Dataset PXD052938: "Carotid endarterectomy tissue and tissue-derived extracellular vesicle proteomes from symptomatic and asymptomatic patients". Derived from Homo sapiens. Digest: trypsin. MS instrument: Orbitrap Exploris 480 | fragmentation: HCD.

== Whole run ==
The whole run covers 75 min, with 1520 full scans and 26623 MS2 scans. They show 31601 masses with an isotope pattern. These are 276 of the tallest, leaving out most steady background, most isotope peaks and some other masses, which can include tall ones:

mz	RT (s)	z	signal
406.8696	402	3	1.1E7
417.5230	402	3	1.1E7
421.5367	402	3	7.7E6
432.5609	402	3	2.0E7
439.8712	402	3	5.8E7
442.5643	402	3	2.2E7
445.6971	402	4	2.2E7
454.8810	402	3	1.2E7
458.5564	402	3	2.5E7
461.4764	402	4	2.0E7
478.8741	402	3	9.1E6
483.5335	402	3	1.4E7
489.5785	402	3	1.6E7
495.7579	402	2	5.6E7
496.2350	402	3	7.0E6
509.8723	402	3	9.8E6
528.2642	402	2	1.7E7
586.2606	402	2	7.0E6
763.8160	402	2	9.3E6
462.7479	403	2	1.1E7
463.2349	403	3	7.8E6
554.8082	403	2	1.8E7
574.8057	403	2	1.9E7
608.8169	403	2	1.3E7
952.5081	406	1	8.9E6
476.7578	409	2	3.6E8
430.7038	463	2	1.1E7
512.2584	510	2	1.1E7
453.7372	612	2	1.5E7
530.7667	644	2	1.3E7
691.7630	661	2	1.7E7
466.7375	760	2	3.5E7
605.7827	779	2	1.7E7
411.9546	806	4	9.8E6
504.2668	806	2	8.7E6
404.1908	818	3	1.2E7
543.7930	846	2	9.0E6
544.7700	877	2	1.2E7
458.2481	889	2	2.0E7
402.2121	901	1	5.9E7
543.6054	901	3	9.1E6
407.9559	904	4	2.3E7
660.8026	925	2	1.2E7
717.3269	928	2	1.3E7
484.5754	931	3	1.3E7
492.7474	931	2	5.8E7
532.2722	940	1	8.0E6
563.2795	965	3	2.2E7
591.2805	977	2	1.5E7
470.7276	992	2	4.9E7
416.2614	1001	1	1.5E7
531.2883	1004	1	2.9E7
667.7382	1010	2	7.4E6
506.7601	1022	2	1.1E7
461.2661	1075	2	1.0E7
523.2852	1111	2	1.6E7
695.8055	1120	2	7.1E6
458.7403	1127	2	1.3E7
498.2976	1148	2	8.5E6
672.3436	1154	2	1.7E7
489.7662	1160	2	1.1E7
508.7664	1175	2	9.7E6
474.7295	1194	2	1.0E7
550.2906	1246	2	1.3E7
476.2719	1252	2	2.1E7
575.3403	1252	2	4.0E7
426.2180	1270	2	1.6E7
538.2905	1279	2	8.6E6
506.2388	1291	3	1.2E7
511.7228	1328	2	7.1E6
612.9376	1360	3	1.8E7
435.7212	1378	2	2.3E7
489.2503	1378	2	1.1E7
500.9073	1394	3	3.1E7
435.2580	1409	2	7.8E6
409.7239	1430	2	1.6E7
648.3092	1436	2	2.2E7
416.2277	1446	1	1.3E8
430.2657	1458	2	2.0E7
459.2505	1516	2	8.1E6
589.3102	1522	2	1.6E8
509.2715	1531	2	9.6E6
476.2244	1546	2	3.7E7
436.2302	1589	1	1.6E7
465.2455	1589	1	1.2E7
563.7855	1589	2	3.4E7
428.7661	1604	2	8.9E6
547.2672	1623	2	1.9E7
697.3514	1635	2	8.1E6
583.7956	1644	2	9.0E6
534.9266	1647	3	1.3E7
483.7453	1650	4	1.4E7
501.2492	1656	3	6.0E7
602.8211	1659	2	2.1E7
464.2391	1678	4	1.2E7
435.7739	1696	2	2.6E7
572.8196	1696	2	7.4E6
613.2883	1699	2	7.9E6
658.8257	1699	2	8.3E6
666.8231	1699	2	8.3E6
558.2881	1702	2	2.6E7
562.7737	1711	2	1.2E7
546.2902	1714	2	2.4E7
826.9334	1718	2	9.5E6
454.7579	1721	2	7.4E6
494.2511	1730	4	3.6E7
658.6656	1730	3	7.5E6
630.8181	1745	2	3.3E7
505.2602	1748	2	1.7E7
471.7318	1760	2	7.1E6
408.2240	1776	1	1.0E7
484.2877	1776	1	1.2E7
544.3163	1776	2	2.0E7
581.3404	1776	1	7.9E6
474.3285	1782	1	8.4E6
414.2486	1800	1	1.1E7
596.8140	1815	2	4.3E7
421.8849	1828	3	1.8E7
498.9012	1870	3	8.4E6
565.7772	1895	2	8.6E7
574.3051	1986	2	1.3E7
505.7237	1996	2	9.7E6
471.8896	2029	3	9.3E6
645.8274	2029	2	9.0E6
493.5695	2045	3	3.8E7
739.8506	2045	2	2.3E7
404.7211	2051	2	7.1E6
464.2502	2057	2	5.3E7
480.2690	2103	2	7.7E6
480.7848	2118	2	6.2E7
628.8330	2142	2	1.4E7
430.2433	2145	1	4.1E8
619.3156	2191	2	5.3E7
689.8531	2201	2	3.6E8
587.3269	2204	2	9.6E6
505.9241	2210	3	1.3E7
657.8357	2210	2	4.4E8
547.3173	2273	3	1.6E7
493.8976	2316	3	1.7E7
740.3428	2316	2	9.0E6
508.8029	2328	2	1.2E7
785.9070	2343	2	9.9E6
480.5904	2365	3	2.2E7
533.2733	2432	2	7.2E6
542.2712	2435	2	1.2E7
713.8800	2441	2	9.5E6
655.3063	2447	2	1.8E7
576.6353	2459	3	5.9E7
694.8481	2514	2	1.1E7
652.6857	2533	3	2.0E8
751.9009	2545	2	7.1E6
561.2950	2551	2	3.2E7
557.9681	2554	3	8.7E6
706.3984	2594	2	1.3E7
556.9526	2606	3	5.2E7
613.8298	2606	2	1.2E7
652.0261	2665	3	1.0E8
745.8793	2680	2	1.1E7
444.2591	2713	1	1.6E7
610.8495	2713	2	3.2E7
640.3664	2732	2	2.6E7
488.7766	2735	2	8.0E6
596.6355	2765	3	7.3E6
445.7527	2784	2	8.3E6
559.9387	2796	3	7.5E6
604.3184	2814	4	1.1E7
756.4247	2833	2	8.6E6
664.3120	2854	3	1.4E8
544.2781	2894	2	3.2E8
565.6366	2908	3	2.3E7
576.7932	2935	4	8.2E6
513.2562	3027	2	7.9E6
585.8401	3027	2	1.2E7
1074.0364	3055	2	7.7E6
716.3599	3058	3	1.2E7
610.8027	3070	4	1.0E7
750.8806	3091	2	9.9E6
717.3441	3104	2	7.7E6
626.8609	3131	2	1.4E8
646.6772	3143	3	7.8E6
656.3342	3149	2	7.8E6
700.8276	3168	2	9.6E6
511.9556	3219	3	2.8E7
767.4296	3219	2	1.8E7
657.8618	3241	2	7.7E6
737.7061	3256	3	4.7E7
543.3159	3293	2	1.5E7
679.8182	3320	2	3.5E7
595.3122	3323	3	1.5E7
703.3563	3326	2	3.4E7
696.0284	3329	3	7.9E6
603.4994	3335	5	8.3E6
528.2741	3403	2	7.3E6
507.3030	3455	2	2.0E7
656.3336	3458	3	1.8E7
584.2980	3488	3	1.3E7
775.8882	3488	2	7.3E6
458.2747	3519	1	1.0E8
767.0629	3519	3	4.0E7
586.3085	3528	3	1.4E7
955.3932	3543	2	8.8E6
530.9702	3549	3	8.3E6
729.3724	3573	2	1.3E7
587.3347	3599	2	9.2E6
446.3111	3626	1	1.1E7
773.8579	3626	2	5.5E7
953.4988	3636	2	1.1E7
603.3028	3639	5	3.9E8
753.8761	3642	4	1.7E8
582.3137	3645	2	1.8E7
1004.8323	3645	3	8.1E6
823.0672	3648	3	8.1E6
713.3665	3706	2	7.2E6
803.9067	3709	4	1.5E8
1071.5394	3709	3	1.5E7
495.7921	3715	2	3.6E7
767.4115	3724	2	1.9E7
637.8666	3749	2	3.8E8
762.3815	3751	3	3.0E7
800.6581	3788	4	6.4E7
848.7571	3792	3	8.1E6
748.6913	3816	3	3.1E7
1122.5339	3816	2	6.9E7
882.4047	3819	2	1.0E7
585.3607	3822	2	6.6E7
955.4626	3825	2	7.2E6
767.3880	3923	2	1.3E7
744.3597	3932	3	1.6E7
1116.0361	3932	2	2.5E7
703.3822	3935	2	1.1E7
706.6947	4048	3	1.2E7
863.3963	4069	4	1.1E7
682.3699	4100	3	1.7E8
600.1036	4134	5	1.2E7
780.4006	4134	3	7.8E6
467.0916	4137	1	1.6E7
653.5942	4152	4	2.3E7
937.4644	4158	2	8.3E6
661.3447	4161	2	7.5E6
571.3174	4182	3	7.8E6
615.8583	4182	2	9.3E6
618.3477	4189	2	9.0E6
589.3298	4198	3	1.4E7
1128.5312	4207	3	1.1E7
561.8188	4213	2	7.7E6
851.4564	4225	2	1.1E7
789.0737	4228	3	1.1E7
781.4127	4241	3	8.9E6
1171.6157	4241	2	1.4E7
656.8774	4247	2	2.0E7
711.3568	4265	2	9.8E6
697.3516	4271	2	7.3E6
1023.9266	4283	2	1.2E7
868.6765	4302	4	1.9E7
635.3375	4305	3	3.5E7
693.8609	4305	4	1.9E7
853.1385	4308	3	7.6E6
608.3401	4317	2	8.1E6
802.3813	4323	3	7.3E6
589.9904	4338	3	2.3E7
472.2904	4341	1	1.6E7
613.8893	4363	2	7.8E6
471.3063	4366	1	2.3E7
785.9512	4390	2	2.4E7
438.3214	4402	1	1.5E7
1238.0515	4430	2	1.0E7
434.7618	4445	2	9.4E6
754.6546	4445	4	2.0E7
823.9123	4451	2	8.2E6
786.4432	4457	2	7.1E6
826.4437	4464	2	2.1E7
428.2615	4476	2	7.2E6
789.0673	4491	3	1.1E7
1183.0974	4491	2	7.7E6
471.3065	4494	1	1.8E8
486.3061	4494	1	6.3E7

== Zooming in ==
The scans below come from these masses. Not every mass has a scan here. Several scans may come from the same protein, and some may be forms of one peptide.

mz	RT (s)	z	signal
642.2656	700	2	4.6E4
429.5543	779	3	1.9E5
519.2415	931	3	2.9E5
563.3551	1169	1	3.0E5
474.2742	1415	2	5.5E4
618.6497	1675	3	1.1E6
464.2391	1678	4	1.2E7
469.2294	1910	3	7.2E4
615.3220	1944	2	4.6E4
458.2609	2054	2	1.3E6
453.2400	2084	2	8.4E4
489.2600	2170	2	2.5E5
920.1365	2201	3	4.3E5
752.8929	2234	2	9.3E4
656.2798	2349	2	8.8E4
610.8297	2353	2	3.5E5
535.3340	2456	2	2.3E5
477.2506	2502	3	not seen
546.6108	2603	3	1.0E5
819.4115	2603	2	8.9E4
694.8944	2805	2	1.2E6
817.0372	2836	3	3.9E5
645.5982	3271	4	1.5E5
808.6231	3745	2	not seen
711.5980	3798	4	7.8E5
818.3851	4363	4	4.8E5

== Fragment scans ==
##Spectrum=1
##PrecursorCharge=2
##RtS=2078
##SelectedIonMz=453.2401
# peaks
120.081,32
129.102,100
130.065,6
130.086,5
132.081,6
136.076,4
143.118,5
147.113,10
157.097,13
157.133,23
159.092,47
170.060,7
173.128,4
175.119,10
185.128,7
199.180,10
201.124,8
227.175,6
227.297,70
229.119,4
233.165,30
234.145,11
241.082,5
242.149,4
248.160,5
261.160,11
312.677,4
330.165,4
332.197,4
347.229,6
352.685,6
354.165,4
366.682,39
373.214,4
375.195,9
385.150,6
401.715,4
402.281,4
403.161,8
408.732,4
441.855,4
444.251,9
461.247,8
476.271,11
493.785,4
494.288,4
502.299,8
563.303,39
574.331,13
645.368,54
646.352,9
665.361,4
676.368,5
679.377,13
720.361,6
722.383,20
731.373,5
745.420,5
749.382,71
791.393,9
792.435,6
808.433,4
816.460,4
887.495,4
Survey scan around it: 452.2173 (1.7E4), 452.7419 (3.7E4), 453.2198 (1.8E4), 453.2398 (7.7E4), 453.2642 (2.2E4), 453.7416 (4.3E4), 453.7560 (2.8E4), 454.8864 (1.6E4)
Possible peptides:
1) GVWSELSK (confidence 0.99)
Source protein: Cytoplasmic dynein 1 heavy chain 1 (DYNC1H1, Q14204)
Fragment annotation:
m/z 129.102: a2
m/z 130.086: y1-NH3
m/z 147.113: y1
m/z 157.097: b2
m/z 159.092: imm. W
m/z 173.128: internal LS-CO
m/z 201.124: internal LS
m/z 234.145: y2
m/z 330.165: internal SEL
m/z 347.229: y3
m/z 366.682: y6-NH3++
m/z 375.195: y6++
m/z 385.150: internal WSE-H2O
m/z 403.161: internal WSE
m/z 476.271: y4
m/z 563.303: y5
m/z 731.373: y6-H2O
m/z 749.382: y6
Probably mixed in: EELVAAVEDVRK/3 at m/z 453.25, with y3 402.281, y5 646.352, y6 745.420, y7 816.460, y8 887.495

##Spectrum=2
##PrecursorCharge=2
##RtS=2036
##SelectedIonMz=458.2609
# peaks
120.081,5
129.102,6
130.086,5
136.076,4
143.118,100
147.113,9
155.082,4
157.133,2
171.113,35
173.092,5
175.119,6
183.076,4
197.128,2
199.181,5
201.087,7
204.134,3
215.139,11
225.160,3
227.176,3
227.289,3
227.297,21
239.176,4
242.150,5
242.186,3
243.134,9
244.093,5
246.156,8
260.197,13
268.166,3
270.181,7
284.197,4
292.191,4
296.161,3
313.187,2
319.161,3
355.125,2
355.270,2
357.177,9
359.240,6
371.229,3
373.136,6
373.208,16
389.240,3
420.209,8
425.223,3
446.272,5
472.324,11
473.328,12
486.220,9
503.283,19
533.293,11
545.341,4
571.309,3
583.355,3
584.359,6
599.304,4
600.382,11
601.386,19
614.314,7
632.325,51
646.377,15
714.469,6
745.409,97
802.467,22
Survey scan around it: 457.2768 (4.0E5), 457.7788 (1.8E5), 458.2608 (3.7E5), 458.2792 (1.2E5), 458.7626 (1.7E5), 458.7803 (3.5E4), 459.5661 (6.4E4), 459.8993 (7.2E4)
Possible peptides:
1) GLLENELK (confidence 0.99)
Source protein: LIM and cysteine-rich domains protein 1 (LMCD1, Q9NZU5)
Fragment annotation:
m/z 129.102: y1-H2O
m/z 130.086: y1-NH3
m/z 143.118: a2
m/z 147.113: y1
m/z 171.113: b2
m/z 199.181: internal LL-CO
m/z 215.139: internal LE-CO
m/z 227.176: internal LL
m/z 242.186: y2-H2O
m/z 243.134: internal LE
m/z 244.093: internal EN
m/z 260.197: y2
m/z 284.197: b3
m/z 355.125: internal ENE-H2O
m/z 357.177: internal LEN
m/z 371.229: y3-H2O
m/z 373.136: internal ENE
m/z 373.208: y6++
m/z 389.240: y3
m/z 486.220: internal LENE
m/z 503.283: y4
m/z 614.314: y5-H2O
m/z 632.325: y5
m/z 745.409: y6

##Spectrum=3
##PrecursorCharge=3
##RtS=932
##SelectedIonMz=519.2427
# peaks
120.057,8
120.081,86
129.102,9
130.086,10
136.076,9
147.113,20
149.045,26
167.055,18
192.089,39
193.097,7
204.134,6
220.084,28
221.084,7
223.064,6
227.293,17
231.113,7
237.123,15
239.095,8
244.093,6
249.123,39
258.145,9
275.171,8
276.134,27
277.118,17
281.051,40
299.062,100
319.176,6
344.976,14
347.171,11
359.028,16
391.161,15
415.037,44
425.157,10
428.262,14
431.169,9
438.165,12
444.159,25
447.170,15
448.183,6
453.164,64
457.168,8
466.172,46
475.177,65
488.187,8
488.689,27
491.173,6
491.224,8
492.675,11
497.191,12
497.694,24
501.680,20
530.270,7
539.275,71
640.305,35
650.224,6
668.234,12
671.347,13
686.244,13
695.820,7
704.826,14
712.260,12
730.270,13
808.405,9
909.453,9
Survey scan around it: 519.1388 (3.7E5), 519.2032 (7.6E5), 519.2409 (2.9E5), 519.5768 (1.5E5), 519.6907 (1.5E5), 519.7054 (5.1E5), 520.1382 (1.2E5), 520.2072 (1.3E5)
Possible peptides:
1) FESDPATHNEPGVR (confidence 0.99)
Source protein: Septin-11 (SEPTIN11, Q9NVA2)
Fragment annotation:
m/z 120.081: imm. F
m/z 249.123: a2
m/z 277.118: b2
m/z 428.262: y4
m/z 530.270: y10-H2O++
m/z 539.275: y10++
m/z 640.305: y12++
m/z 671.347: y6
m/z 695.820: y13-H2O++
m/z 704.826: y13++
m/z 808.405: y7
m/z 909.453: y8

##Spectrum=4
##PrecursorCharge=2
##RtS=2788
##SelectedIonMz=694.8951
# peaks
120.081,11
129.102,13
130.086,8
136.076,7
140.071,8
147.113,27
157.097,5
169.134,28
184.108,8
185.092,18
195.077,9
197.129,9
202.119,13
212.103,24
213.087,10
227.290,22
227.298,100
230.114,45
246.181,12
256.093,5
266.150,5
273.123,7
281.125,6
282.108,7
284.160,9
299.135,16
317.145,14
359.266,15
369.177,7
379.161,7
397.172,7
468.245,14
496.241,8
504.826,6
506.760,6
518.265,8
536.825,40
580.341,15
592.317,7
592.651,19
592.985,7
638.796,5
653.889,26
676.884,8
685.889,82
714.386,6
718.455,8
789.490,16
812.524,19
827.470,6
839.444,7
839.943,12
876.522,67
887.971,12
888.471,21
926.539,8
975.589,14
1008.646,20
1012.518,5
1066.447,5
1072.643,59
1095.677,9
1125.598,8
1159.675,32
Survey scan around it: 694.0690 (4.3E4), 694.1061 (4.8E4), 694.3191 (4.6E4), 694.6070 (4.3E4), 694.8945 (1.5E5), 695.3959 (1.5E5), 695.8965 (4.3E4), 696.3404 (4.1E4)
Possible peptides:
1) QTSPVSAM[Oxidation]LVLVK (confidence 0.99)
Source protein: EGF-containing fibulin-like extracellular matrix protein 1 (EFEMP1, Q12805)
Fragment annotation:
m/z 129.102: y1-H2O
m/z 130.086: y1-NH3
m/z 147.113: y1
m/z 157.097: internal SP-CO
m/z 169.134: internal PV-CO
m/z 185.092: internal SP
m/z 197.129: internal PV
m/z 202.119: a2
m/z 212.103: b2-H2O
m/z 213.087: b2-NH3
m/z 230.114: b2
m/z 246.181: y2
m/z 266.150: internal SPV-H2O
m/z 284.160: internal SPV
m/z 299.135: b3-H2O
m/z 317.145: b3
m/z 359.266: y3
m/z 397.172: b4-NH3
m/z 496.241: b5-NH3
m/z 504.826: y10-CH4SO++
m/z 536.825: y10++
m/z 580.341: y11++
m/z 685.889: precursor-H2O++
m/z 718.455: y6
m/z 789.490: y7
m/z 812.524: y8-CH4SO
m/z 876.522: y8
m/z 975.589: y9
m/z 1008.646: y10-CH4SO
m/z 1012.518: b10-H2O
m/z 1072.643: y10
m/z 1095.677: y11-CH4SO
m/z 1125.598: b11-H2O
m/z 1159.675: y11

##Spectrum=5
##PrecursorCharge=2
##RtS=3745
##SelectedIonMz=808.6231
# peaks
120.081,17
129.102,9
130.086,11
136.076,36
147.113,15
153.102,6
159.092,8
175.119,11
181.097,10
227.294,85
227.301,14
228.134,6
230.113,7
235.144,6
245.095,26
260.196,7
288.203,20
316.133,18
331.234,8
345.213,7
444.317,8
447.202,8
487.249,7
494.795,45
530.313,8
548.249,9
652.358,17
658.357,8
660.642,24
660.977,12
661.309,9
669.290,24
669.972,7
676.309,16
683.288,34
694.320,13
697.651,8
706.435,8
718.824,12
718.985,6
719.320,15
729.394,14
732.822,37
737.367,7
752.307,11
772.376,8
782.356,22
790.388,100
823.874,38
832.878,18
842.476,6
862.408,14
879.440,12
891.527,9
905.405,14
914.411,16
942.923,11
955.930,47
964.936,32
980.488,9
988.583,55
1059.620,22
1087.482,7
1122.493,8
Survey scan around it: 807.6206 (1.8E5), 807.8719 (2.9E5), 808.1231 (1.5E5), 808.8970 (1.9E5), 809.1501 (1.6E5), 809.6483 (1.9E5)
Possible peptides: none found

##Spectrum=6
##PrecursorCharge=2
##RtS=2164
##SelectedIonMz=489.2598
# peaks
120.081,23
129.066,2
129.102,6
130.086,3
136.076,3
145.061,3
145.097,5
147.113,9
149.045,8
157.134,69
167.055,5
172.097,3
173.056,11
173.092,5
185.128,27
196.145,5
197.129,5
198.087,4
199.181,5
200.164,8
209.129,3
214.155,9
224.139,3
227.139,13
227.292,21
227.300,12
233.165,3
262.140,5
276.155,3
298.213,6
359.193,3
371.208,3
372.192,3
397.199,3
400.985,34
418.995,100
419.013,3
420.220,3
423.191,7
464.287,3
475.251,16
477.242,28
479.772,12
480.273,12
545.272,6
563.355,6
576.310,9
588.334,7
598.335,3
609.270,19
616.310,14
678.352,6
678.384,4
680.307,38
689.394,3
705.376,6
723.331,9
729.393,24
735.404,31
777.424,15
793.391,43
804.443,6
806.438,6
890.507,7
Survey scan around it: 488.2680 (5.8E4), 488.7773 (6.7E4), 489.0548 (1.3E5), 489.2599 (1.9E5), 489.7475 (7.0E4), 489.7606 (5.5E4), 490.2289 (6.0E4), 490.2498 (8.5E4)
Possible peptides:
1) AIIAWM[Oxidation]EK (confidence 0.99)
Source protein: Adipocyte enhancer-binding protein 1 (AEBP1, Q8IUX7)
Fragment annotation:
m/z 129.102: y1-H2O
m/z 130.086: y1-NH3
m/z 147.113: y1
m/z 157.134: a2
m/z 185.128: b2
m/z 276.155: y2
m/z 298.213: b3
m/z 359.193: y3-CH4SO
m/z 371.208: internal IAW
m/z 397.199: y6++
m/z 423.191: y3
m/z 545.272: y4-CH4SO
m/z 609.270: y4
m/z 616.310: y5-CH4SO
m/z 680.307: y5
m/z 729.393: y6-CH4SO
m/z 793.391: y6
Probably mixed in: DGAGDVAFVK/2 at m/z 489.75, with b2 173.056, y4 464.287, y5 563.355, y6 678.384, y7 735.404, y8 806.438

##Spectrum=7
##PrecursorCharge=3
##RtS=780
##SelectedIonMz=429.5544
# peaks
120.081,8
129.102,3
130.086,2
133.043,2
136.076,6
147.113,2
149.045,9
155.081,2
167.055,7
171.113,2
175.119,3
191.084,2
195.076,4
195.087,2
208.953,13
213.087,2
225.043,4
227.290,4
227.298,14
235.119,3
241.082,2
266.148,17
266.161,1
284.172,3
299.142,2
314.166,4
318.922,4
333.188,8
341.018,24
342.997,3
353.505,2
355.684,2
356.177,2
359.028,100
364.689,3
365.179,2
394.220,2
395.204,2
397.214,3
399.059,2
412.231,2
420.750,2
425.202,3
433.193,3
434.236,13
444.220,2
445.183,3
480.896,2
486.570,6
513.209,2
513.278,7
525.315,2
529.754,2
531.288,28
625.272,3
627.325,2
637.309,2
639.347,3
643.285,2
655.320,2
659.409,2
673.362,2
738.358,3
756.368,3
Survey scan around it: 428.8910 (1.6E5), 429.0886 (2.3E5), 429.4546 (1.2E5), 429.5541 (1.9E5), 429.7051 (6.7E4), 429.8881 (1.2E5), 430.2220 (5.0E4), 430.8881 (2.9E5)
Possible peptides:
1) LPHGSYTPTGTR (confidence 0.90)
Source protein: Delta-sarcoglycan (SGCD, Q92629)
Fragment annotation:
m/z 136.076: imm. Y
m/z 175.119: y1
m/z 266.148: y5++
m/z 333.188: y3
m/z 434.236: y4
m/z 445.183: internal HGSY
m/z 513.278: y5-H2O
m/z 529.754: y10-H2O++
m/z 531.288: y5
m/z 627.325: a6
m/z 637.309: b6-H2O
m/z 643.285: internal PHGSYT
m/z 655.320: b6
m/z 738.358: b7-H2O
m/z 756.368: b7

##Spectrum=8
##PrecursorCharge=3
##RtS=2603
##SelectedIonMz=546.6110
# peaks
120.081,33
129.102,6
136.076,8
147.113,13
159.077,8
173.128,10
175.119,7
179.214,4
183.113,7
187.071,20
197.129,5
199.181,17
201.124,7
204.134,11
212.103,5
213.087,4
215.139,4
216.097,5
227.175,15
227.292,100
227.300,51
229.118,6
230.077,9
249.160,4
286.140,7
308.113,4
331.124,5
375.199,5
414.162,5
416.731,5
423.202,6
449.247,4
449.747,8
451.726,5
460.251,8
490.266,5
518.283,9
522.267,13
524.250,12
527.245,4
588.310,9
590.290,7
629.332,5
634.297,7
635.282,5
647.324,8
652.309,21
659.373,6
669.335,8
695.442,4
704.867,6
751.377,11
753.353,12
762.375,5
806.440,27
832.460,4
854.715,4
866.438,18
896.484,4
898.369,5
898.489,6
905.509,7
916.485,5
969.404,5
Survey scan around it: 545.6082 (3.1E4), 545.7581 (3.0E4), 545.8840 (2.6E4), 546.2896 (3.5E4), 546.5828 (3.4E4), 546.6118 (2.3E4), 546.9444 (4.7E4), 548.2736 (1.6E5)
Possible peptides:
1) DNTTLLTQVQTTM[Oxidation]R (confidence 0.99)
Source protein: Dynactin subunit 2 (DCTN2, Q13561)
Fragment annotation:
m/z 175.119: y1
m/z 212.103: y3++
m/z 230.077: b2
m/z 331.124: b3
m/z 414.162: b4-H2O
m/z 423.202: y3
m/z 460.251: y4-CH4SO
m/z 524.250: y4
m/z 527.245: b5-H2O
m/z 588.310: y5-CH4SO
m/z 634.297: y5-H2O
m/z 635.282: y5-NH3
m/z 652.309: y5
m/z 751.377: y6
m/z 916.485: y8-CH4SO

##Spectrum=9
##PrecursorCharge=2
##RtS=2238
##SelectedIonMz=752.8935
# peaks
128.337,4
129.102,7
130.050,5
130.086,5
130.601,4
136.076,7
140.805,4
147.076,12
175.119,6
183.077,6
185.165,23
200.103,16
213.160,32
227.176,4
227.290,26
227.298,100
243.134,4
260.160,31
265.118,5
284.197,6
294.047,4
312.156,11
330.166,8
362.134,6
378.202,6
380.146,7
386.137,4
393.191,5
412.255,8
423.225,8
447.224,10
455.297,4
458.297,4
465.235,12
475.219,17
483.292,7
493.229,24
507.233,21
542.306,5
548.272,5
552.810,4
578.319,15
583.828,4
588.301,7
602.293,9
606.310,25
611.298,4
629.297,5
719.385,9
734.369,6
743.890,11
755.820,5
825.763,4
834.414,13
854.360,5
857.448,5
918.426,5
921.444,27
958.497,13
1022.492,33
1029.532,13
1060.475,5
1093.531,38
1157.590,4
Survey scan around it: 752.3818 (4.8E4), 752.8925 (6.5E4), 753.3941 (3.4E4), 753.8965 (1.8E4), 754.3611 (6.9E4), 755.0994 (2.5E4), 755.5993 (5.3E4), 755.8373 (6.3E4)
Possible peptides:
1) VLAQATSDLVNAM[Oxidation]R (confidence 0.99)
Source protein: Talin-2 (TLN2, Q9Y4G6)
Fragment annotation:
m/z 175.119: y1
m/z 185.165: a2
m/z 213.160: b2
m/z 284.197: b3
m/z 393.191: y3
m/z 412.255: b4
m/z 455.297: a5
m/z 483.292: b5
m/z 507.233: y4
m/z 542.306: y5-CH4SO
m/z 602.293: y11-H2O++
m/z 611.298: y11++
m/z 719.385: y6
m/z 743.890: precursor-H2O++
m/z 834.414: y7
m/z 857.448: y8-CH4SO
m/z 921.444: y8
m/z 958.497: y9-CH4SO
m/z 1022.492: y9
m/z 1029.532: y10-CH4SO
m/z 1093.531: y10
m/z 1157.590: y11-CH4SO

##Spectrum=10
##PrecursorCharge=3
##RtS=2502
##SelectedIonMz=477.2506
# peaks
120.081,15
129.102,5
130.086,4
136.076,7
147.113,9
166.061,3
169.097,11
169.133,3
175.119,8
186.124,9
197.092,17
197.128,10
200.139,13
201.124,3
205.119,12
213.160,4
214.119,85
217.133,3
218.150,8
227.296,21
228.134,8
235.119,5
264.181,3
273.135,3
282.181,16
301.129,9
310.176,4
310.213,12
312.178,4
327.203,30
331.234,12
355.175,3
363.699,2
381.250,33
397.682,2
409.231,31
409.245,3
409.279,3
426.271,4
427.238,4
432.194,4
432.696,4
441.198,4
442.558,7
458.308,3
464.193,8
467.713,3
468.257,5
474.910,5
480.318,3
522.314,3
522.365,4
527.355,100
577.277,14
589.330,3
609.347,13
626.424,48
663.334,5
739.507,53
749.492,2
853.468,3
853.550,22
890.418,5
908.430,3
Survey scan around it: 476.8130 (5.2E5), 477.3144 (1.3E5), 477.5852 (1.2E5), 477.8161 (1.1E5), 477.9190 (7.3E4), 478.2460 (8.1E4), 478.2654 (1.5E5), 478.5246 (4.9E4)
Possible peptides:
1) YHYLPFSLPHR (confidence 0.99)
Source protein: Clusterin (CLU, P10909)
Fragment annotation:
m/z 120.081: imm. F
m/z 136.076: imm. Y
m/z 175.119: y1
m/z 205.119: y3++
m/z 273.135: a2
m/z 301.129: b2
m/z 312.178: y2
m/z 409.231: y3
m/z 427.238: y7++
m/z 464.193: b3
m/z 522.314: y4
m/z 577.277: b4
m/z 609.347: y5
m/z 853.468: y7
m/z 890.418: b7-H2O
m/z 908.430: b7

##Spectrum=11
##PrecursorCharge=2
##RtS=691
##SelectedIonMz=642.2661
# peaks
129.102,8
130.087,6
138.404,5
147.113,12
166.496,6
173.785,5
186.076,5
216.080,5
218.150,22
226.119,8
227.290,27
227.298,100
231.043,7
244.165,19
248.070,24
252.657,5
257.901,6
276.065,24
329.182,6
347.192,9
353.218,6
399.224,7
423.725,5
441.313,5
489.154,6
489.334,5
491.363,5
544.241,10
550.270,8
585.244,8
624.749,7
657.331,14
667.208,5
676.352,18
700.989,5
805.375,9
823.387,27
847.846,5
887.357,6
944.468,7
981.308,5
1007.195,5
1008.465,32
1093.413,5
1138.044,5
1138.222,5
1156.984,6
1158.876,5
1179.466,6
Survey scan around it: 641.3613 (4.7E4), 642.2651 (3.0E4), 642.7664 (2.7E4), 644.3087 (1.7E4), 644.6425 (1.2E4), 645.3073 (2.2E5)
Possible peptides:
1) NC[Carbamidomethyl]GEM[Oxidation]SEIEAK (confidence 0.99)
Source protein: Talin-2 (TLN2, Q9Y4G6)
Fragment annotation:
m/z 129.102: y1-H2O
m/z 130.087: y1-NH3
m/z 147.113: y1
m/z 218.150: y2
m/z 329.182: y3-H2O
m/z 347.192: y3
m/z 585.244: y10++
m/z 676.352: y6
m/z 805.375: y7-H2O
m/z 823.387: y7

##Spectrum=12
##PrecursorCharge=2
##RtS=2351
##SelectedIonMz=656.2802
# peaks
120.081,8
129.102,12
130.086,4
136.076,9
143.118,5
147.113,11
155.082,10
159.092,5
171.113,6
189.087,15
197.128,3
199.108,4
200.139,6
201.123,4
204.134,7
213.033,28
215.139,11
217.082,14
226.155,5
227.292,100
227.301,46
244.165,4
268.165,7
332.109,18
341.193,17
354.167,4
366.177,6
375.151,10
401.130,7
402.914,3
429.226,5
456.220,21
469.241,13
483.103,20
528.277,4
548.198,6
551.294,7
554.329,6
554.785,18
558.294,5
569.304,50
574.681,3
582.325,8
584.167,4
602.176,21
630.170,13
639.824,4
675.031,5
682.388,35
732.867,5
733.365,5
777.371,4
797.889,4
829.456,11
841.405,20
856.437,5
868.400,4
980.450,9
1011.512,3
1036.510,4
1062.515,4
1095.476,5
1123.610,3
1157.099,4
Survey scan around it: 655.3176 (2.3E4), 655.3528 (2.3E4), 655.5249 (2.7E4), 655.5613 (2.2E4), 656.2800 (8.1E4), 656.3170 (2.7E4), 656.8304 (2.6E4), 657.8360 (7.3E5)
Possible peptides:
1) SEDC[Trioxidation]FILDHGK (confidence 0.90)
Source protein: Gelsolin (GSN, P06396)
Fragment annotation:
m/z 120.081: imm. F
m/z 129.102: y1-H2O
m/z 130.086: y1-NH3
m/z 147.113: y1
m/z 189.087: a2
m/z 204.134: y2
m/z 217.082: b2
m/z 332.109: b3
m/z 341.193: y3
m/z 366.177: internal LDH
m/z 456.220: y4
m/z 483.103: b4
m/z 551.294: y5-H2O
m/z 569.304: y5
m/z 602.176: a5
m/z 630.170: b5
m/z 682.388: y6
m/z 829.456: y7
m/z 980.450: y8
m/z 1095.476: y9

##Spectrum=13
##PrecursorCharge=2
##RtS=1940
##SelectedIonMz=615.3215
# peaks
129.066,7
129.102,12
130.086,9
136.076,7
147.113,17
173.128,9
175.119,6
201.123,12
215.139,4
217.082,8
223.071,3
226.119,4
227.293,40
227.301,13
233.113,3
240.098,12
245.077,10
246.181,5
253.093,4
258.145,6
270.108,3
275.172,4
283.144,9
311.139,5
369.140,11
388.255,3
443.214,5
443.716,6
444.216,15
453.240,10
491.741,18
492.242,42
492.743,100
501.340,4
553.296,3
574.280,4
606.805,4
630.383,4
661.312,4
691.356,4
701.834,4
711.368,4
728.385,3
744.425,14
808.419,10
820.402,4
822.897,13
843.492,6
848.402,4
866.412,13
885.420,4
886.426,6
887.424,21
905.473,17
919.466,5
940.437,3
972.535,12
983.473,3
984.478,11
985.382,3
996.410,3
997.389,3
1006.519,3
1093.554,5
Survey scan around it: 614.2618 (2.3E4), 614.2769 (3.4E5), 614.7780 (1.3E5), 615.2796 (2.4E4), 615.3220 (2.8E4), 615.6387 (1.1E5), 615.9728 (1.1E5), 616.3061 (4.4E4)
Possible peptides:
1) EQEVNELLQK (confidence 0.99)
Source protein: Ankycorbin (RAI14, Q9P0K7)
Fragment annotation:
m/z 129.102: y1-H2O
m/z 130.086: y1-NH3
m/z 147.113: y1
m/z 240.098: b2-H2O
m/z 258.145: y2-NH3
m/z 275.172: y2
m/z 369.140: b3-H2O
m/z 388.255: y3
m/z 501.340: y4
m/z 606.805: precursor-NH3++
m/z 630.383: y5
m/z 744.425: y6
m/z 843.492: y7
m/z 972.535: y8

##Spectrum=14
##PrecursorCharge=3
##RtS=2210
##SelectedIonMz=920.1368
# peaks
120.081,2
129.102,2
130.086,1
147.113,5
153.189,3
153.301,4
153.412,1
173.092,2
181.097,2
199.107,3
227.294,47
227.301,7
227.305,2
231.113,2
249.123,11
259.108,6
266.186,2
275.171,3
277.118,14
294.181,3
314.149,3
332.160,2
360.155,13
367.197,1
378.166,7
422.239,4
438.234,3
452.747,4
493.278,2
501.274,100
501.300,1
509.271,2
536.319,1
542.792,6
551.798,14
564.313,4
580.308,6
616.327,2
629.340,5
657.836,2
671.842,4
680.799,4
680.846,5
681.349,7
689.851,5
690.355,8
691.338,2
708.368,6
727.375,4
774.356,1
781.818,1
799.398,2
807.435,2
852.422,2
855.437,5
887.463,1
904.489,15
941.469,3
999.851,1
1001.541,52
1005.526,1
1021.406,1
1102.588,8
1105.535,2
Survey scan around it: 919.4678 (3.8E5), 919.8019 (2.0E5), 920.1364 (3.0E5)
Possible peptides: no confident match

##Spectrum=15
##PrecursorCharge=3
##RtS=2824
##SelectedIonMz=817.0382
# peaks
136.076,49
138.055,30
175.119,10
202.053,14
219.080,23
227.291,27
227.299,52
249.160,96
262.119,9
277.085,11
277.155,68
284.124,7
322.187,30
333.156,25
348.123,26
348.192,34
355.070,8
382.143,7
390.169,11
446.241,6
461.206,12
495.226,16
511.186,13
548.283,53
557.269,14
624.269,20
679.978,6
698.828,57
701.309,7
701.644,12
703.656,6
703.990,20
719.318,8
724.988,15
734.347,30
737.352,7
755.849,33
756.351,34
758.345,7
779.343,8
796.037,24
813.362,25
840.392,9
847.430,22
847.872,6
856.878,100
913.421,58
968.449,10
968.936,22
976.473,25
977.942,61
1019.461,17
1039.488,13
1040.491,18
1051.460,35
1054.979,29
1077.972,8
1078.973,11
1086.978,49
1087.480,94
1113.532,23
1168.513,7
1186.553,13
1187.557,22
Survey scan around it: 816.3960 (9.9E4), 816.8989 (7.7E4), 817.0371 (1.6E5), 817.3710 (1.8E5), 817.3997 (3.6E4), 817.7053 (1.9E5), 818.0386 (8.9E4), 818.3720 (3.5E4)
Possible peptides:
1) IYAM[Oxidation]EISDNPGEHELGEPEFR (confidence 0.99)
Source protein: Adipocyte enhancer-binding protein 1 (AEBP1, Q8IUX7)
Fragment annotation:
m/z 136.076: imm. Y
m/z 175.119: y1
m/z 219.080: internal AM[Oxidation]
m/z 249.160: a2
m/z 277.085: internal M[Oxidation]E
m/z 277.155: b2
m/z 284.124: internal PGE
m/z 322.187: y2
m/z 348.123: internal AM[Oxidation]E
m/z 348.192: b3
m/z 382.143: internal YAM[Oxidation]
m/z 390.169: internal M[Oxidation]EI
m/z 461.206: internal AM[Oxidation]EI
m/z 495.226: b4
m/z 511.186: internal YAM[Oxidation]E
m/z 548.283: y4
m/z 557.269: y9++
m/z 624.269: b5
m/z 698.828: y12++
m/z 701.309: y18+++
m/z 701.644: y18+++ isotope
m/z 724.988: y19+++
m/z 734.347: y6
m/z 737.352: b6
m/z 755.849: y13++
m/z 756.351: y13++ isotope
m/z 779.343: y20+++
m/z 813.362: y14++
m/z 847.430: y7
m/z 847.872: y15-H2O++
m/z 856.878: y15++
m/z 913.421: y16++
m/z 968.936: y17-H2O++
m/z 976.473: y8
m/z 977.942: y17++
m/z 1019.461: y18-CH4SO++
m/z 1051.460: y18++
m/z 1054.979: y19-CH4SO++
m/z 1077.972: y19-H2O++
m/z 1086.978: y19++
m/z 1087.480: y19++ isotope
m/z 1113.532: y9
m/z 1168.513: y20++

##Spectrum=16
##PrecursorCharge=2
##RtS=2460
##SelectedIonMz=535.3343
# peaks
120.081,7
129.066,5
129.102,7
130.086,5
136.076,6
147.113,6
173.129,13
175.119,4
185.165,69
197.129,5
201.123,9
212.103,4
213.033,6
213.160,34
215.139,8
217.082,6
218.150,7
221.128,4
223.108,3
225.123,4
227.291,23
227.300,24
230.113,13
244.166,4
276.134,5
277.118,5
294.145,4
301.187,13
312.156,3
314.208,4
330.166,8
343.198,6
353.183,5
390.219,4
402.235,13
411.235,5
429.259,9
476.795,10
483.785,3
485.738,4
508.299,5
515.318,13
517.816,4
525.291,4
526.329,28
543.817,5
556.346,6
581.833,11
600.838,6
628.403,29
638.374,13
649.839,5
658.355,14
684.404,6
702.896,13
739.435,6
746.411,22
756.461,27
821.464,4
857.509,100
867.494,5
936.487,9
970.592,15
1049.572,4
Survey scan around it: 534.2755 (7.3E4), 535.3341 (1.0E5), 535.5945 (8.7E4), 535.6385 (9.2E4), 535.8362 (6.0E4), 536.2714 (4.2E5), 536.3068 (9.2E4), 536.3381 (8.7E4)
Possible peptides:
1) VLTQLITGPK (confidence 0.99)
Source protein: Delta-sarcoglycan (SGCD, Q92629)
Fragment annotation:
m/z 129.102: y1-H2O
m/z 130.086: y1-NH3
m/z 147.113: y1
m/z 185.165: a2
m/z 197.129: internal LT-H2O
m/z 212.103: internal TQ-H2O
m/z 213.160: b2
m/z 215.139: internal LT
m/z 230.113: internal TQ
m/z 244.166: y2
m/z 301.187: y3
m/z 314.208: b3
m/z 343.198: internal LTQ
m/z 402.235: y4
m/z 429.259: y8++
m/z 476.795: y9-H2O++
m/z 515.318: y5
m/z 526.329: precursor-H2O++
m/z 628.403: y6
m/z 739.435: y7-NH3
m/z 756.461: y7
m/z 857.509: y8
m/z 970.592: y9

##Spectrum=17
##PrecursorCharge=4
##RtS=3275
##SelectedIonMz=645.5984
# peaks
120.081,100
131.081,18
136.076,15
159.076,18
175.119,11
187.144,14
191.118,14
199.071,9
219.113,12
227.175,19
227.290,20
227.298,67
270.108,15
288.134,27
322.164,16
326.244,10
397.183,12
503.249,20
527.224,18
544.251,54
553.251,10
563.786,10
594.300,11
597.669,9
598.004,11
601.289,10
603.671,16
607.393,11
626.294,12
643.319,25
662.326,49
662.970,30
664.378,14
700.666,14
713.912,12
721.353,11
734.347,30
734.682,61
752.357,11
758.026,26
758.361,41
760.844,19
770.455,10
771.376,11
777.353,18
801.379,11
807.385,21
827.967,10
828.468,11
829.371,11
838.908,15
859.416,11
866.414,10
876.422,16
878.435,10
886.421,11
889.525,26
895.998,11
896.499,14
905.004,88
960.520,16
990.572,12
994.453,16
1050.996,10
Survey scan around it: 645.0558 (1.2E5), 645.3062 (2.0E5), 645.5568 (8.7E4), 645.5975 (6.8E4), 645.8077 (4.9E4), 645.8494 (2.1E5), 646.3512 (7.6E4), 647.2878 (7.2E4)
Possible peptides:
1) PNANFVQPGDLVLSHTPGQPLHIK (confidence 0.90)
Source protein: Filamin A-interacting protein 1-like (FILIP1L, Q4L180)
Fragment annotation:
m/z 120.081: imm. F
m/z 270.108: internal PGD
m/z 326.244: internal LVL
m/z 397.183: b4
m/z 527.224: b5-NH3
m/z 544.251: b5
m/z 603.671: y17+++
m/z 607.393: y5
m/z 626.294: b6-NH3
m/z 643.319: b6
m/z 664.378: y12++
m/z 713.912: y13++
m/z 770.455: y14++
m/z 771.376: b7
m/z 827.967: y15++
m/z 828.468: y15++ isotope
m/z 889.525: y8
m/z 895.998: y17-H2O++
m/z 896.499: y17-NH3++
m/z 905.004: y17++
m/z 960.520: y18-NH3++
m/z 990.572: y9

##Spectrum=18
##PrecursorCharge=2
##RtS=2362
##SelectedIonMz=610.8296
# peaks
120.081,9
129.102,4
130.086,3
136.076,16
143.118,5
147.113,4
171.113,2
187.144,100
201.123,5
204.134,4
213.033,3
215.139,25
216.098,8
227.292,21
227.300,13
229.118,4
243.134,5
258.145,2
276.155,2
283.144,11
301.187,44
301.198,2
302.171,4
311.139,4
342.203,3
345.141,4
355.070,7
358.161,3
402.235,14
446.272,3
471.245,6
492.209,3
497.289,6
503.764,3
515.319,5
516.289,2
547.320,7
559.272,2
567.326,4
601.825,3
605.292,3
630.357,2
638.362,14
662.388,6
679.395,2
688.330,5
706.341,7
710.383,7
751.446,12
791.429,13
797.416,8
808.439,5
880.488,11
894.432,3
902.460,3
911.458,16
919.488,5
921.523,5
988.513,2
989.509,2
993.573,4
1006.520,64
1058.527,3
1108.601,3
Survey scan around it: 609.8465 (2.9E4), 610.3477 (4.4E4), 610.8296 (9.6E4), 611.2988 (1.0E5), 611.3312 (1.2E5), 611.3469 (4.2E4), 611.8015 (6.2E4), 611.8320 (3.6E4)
Possible peptides:
1) TISQEFLTPGK (confidence 0.99)
Source protein: Nexilin (NEXN, Q0ZGT2)
Fragment annotation:
m/z 120.081: imm. F
m/z 129.102: y1-H2O
m/z 130.086: y1-NH3
m/z 147.113: y1
m/z 187.144: a2
m/z 201.123: internal IS
m/z 204.134: y2
m/z 215.139: b2
m/z 216.098: internal SQ
m/z 301.187: y3
m/z 302.171: b3
m/z 345.141: internal SQE
m/z 402.235: y4
m/z 492.209: internal SQEF
m/z 503.764: y9++
m/z 515.319: y5
m/z 559.272: b5
m/z 601.825: precursor-H2O++
m/z 662.388: y6
m/z 688.330: b6-H2O
m/z 706.341: b6
m/z 791.429: y7
m/z 902.460: b8-H2O
m/z 919.488: y8
m/z 988.513: y9-H2O
m/z 989.509: y9-H2O isotope
m/z 1006.520: y9
Probably mixed in: YFNSYTLTGR/2 at m/z 611.30, with b2 311.139, y4 446.272, y5 547.320, y6 710.383, y7 797.416, y8 911.458, y9 1058.527

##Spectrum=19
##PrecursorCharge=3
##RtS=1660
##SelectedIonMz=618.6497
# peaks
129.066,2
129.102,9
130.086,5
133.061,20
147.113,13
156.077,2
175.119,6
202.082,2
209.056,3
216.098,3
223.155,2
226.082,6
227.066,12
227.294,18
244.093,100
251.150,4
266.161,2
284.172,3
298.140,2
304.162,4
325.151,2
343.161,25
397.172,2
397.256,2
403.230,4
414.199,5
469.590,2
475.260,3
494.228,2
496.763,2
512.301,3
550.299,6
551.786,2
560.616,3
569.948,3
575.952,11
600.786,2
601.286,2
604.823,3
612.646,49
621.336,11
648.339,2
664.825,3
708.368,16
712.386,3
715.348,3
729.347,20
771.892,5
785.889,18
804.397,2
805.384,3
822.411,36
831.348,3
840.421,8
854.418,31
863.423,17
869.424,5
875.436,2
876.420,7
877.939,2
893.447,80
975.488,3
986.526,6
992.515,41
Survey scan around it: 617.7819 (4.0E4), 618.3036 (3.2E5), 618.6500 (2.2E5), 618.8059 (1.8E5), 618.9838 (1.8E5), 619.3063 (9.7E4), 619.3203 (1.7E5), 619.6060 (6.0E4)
Possible peptides:
1) VSEDERDRVLEELHK (confidence 0.99)
Source protein: Isoform 6 of Tropomyosin alpha-1 chain (TPM1, P09493-6)
Fragment annotation:
m/z 129.102: y1-H2O
m/z 130.086: y1-NH3
m/z 147.113: y1
m/z 266.161: y2-H2O
m/z 284.172: y2
m/z 298.140: b3-H2O
m/z 397.256: y3
m/z 494.228: b8++
m/z 512.301: y8++
m/z 612.646: precursor-H2O+++
m/z 664.825: b11++
m/z 712.386: y11++
m/z 729.347: b12++
m/z 785.889: b13++
m/z 831.348: b7
m/z 854.418: b14++
m/z 869.424: y14-NH3++
m/z 877.939: y14++
Probably mixed in: DQVANSAFVER/2 at m/z 618.30, with y1 175.119, b2 244.093, y2 304.162, b3 343.161, y3 403.230, b4 414.199, y4 550.299, y5 621.336, y6 708.368, y7 822.411, y8 893.447, y9 992.515

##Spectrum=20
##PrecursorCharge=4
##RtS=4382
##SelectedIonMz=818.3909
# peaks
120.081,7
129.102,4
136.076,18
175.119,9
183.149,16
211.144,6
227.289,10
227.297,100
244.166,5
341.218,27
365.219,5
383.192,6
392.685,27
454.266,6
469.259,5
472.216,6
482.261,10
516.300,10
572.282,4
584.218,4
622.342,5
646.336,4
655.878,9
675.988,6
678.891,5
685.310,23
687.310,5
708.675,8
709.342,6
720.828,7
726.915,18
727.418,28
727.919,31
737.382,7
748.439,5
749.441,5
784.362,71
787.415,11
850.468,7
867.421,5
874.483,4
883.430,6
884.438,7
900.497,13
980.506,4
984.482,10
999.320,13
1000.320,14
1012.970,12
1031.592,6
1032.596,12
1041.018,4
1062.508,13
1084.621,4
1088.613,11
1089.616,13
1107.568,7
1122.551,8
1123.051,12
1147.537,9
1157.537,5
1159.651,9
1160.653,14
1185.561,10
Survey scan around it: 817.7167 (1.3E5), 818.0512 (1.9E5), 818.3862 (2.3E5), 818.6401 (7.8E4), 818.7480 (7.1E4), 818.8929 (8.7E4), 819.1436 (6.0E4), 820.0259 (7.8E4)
Possible peptides:
1) VPDGLPSALEQLYM[Oxidation]EHNNVYTVPDSYFR (confidence 0.90)
Source protein: Fibromodulin (FMOD, Q06828)
Fragment annotation:
m/z 120.081: imm. F
m/z 136.076: imm. Y
m/z 175.119: y1
m/z 383.192: internal PDGL
m/z 392.685: y6++
m/z 454.266: a5
m/z 482.261: b5
m/z 572.282: y4
m/z 687.310: y5
m/z 737.382: b8
m/z 784.362: y6
m/z 850.468: b9
m/z 883.430: y7
m/z 984.482: y8
m/z 1012.970: b18++
m/z 1062.508: b19++
m/z 1107.568: b11
m/z 1147.537: y9
m/z 1185.561: b21-H2O++

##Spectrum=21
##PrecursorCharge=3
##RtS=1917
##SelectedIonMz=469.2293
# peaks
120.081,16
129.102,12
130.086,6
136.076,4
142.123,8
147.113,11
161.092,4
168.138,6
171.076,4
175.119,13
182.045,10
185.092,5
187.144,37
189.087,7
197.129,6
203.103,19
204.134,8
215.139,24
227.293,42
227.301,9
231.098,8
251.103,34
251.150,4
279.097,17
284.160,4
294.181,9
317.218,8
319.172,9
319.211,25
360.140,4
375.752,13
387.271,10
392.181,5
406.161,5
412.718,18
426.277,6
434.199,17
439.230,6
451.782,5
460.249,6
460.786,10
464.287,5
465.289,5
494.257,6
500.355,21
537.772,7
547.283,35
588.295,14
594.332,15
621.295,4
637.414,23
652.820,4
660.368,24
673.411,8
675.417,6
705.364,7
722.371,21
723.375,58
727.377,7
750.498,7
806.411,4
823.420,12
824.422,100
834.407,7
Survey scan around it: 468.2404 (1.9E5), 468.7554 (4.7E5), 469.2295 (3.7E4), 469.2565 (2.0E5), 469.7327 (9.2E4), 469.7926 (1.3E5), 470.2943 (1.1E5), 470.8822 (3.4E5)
Possible peptides:
1) TETSHEQWLFK (confidence 0.90)
Source protein: Filamin A-interacting protein 1-like (FILIP1L, Q4L180)
Fragment annotation:
m/z 120.081: imm. F
m/z 129.102: y1-H2O
m/z 130.086: y1-NH3
m/z 147.113: y1
m/z 203.103: a2
m/z 204.134: y3++
m/z 231.098: b2
m/z 294.181: y2
m/z 494.257: y7++
m/z 537.772: y8++
m/z 588.295: y9++
m/z 652.820: y10++

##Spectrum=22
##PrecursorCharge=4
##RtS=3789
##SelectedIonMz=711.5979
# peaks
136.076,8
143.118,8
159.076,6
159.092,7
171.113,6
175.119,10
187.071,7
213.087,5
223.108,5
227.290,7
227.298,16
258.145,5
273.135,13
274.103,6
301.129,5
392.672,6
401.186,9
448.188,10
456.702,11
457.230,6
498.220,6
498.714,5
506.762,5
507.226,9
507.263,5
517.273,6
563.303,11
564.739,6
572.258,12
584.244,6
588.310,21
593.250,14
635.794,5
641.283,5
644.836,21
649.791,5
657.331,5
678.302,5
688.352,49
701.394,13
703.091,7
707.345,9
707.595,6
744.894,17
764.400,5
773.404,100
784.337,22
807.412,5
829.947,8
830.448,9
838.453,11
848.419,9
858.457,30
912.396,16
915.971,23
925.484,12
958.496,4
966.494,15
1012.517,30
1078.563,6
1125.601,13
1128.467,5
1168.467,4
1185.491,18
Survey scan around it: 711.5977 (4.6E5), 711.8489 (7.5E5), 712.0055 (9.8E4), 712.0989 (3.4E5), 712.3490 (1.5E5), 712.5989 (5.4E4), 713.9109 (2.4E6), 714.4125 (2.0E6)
Possible peptides:
1) NWRDPDQTDGLGLSYLSSHIANVER (confidence 0.99)
Source protein: Gelsolin (GSN, P06396)
Fragment annotation:
m/z 136.076: imm. Y
m/z 143.118: internal GL-CO
m/z 159.092: imm. W
m/z 171.113: internal GL
m/z 175.119: y1
m/z 213.087: internal DP
m/z 258.145: internal GLS
m/z 273.135: a2
m/z 274.103: internal TDG
m/z 301.129: b2
m/z 392.672: b6++
m/z 448.188: b7-NH3++
m/z 456.702: b7++
m/z 457.230: b3
m/z 498.220: b8-H2O++
m/z 498.714: b8-NH3++
m/z 506.762: y9++
m/z 507.226: b8++
m/z 507.263: y9++ isotope
m/z 517.273: y4
m/z 563.303: y10++
m/z 564.739: b9++
m/z 572.258: b4
m/z 584.244: b10-H2O++
m/z 588.310: y5
m/z 593.250: b10++
m/z 641.283: b11-NH3++
m/z 644.836: y11++
m/z 649.791: b11++
m/z 678.302: b12++
m/z 688.352: y12++
m/z 701.394: y6
m/z 707.345: precursor-NH3++++
m/z 707.595: precursor-NH3++++ isotope
m/z 744.894: y13++
m/z 764.400: y14-H2O++
m/z 773.404: y14++
m/z 784.337: b6
m/z 829.947: y15++
m/z 830.448: y15++ isotope
m/z 838.453: y7
m/z 848.419: y23+++
m/z 858.457: y16++
m/z 912.396: b7
m/z 915.971: y17++
m/z 925.484: y8
m/z 966.494: y18++
m/z 1012.517: y9
m/z 1125.601: y10
m/z 1128.467: b9
m/z 1168.467: b10-NH3
m/z 1185.491: b10

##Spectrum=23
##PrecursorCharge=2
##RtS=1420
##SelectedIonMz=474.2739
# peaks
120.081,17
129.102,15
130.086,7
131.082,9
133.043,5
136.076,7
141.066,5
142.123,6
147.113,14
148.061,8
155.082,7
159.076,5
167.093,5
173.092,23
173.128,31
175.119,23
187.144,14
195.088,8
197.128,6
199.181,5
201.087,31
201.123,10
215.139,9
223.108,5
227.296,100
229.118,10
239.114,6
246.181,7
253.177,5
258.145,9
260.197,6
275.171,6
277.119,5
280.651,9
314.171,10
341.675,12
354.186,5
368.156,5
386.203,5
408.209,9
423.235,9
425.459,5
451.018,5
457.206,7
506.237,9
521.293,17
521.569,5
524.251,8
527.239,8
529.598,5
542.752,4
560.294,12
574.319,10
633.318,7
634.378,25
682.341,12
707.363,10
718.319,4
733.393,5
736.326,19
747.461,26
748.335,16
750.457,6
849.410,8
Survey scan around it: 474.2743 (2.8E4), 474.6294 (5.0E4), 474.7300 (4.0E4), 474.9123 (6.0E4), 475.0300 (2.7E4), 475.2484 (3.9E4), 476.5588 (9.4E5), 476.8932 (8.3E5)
Possible peptides:
1) AEILLSSSK (confidence 0.99)
Source protein: Nexilin (NEXN, Q0ZGT2)
Fragment annotation:
m/z 129.102: y1-H2O
m/z 130.086: y1-NH3
m/z 147.113: y1
m/z 173.092: a2
m/z 201.087: b2
m/z 314.171: b3
m/z 408.209: y4
m/z 521.293: y5
m/z 634.378: y6
m/z 747.461: y7

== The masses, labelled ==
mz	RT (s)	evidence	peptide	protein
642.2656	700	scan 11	NC[Carbamidomethyl]GEM[Oxidation]SEIEAK	TLN2
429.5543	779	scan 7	LPHGSYTPTGTR	SGCD
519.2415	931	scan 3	FESDPATHNEPGVR	SEPTIN11
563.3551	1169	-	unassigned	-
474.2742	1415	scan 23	AEILLSSSK	NEXN
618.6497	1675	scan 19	VSEDERDRVLEELHK	TPM1
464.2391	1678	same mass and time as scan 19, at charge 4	VSEDERDRVLEELHK	TPM1
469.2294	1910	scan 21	TETSHEQWLFK	FILIP1L
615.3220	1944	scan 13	EQEVNELLQK	RAI14
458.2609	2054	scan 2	GLLENELK	LMCD1
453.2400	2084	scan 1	GVWSELSK	DYNC1H1
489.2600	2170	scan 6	AIIAWM[Oxidation]EK	AEBP1
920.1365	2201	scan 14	unassigned	-
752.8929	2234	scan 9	VLAQATSDLVNAM[Oxidation]R	TLN2
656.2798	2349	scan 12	SEDC[Trioxidation]FILDHGK	GSN
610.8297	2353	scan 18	TISQEFLTPGK	NEXN
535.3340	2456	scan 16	VLTQLITGPK	SGCD
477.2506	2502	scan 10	YHYLPFSLPHR	CLU
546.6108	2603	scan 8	DNTTLLTQVQTTM[Oxidation]R	DCTN2
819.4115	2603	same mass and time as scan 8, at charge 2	DNTTLLTQVQTTM[Oxidation]R	DCTN2
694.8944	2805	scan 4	QTSPVSAM[Oxidation]LVLVK	EFEMP1
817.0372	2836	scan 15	IYAM[Oxidation]EISDNPGEHELGEPEFR	AEBP1
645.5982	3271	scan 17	PNANFVQPGDLVLSHTPGQPLHIK	FILIP1L
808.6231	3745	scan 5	unassigned	-
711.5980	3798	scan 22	NWRDPDQTDGLGLSYLSSHIANVER	GSN
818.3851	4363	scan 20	VPDGLPSALEQLYM[Oxidation]EHNNVYTVPDSYFR	FMOD

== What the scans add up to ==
- Scans 6 and 15: 2 peptides of Adipocyte enhancer-binding protein 1 (AEBP1, Q8IUX7). These scans cover residues 599-619 and 746-753 of its 1158 residues.
- Scans 7 and 16: 2 peptides of Delta-sarcoglycan (SGCD, Q92629). These scans cover residues 120-129 and 245-256 of its 289 residues.
- Scans 9 and 11: 2 peptides of Talin-2 (TLN2, Q9Y4G6). These scans cover residues 288-298 and 831-844 of its 2542 residues.
- Scans 12 and 22: 2 peptides of Gelsolin (GSN, P06396). These scans cover residues 328-338 and 395-419 of its 782 residues.
- Scans 17 and 21: 2 peptides of Filamin A-interacting protein 1-like (FILIP1L, Q4L180). These scans cover residues 693-703 and 882-905 of its 1135 residues.
- Scans 18 and 23: 2 peptides of Nexilin (NEXN, Q0ZGT2). These scans cover residues 8-16 and 363-373 of its 675 residues.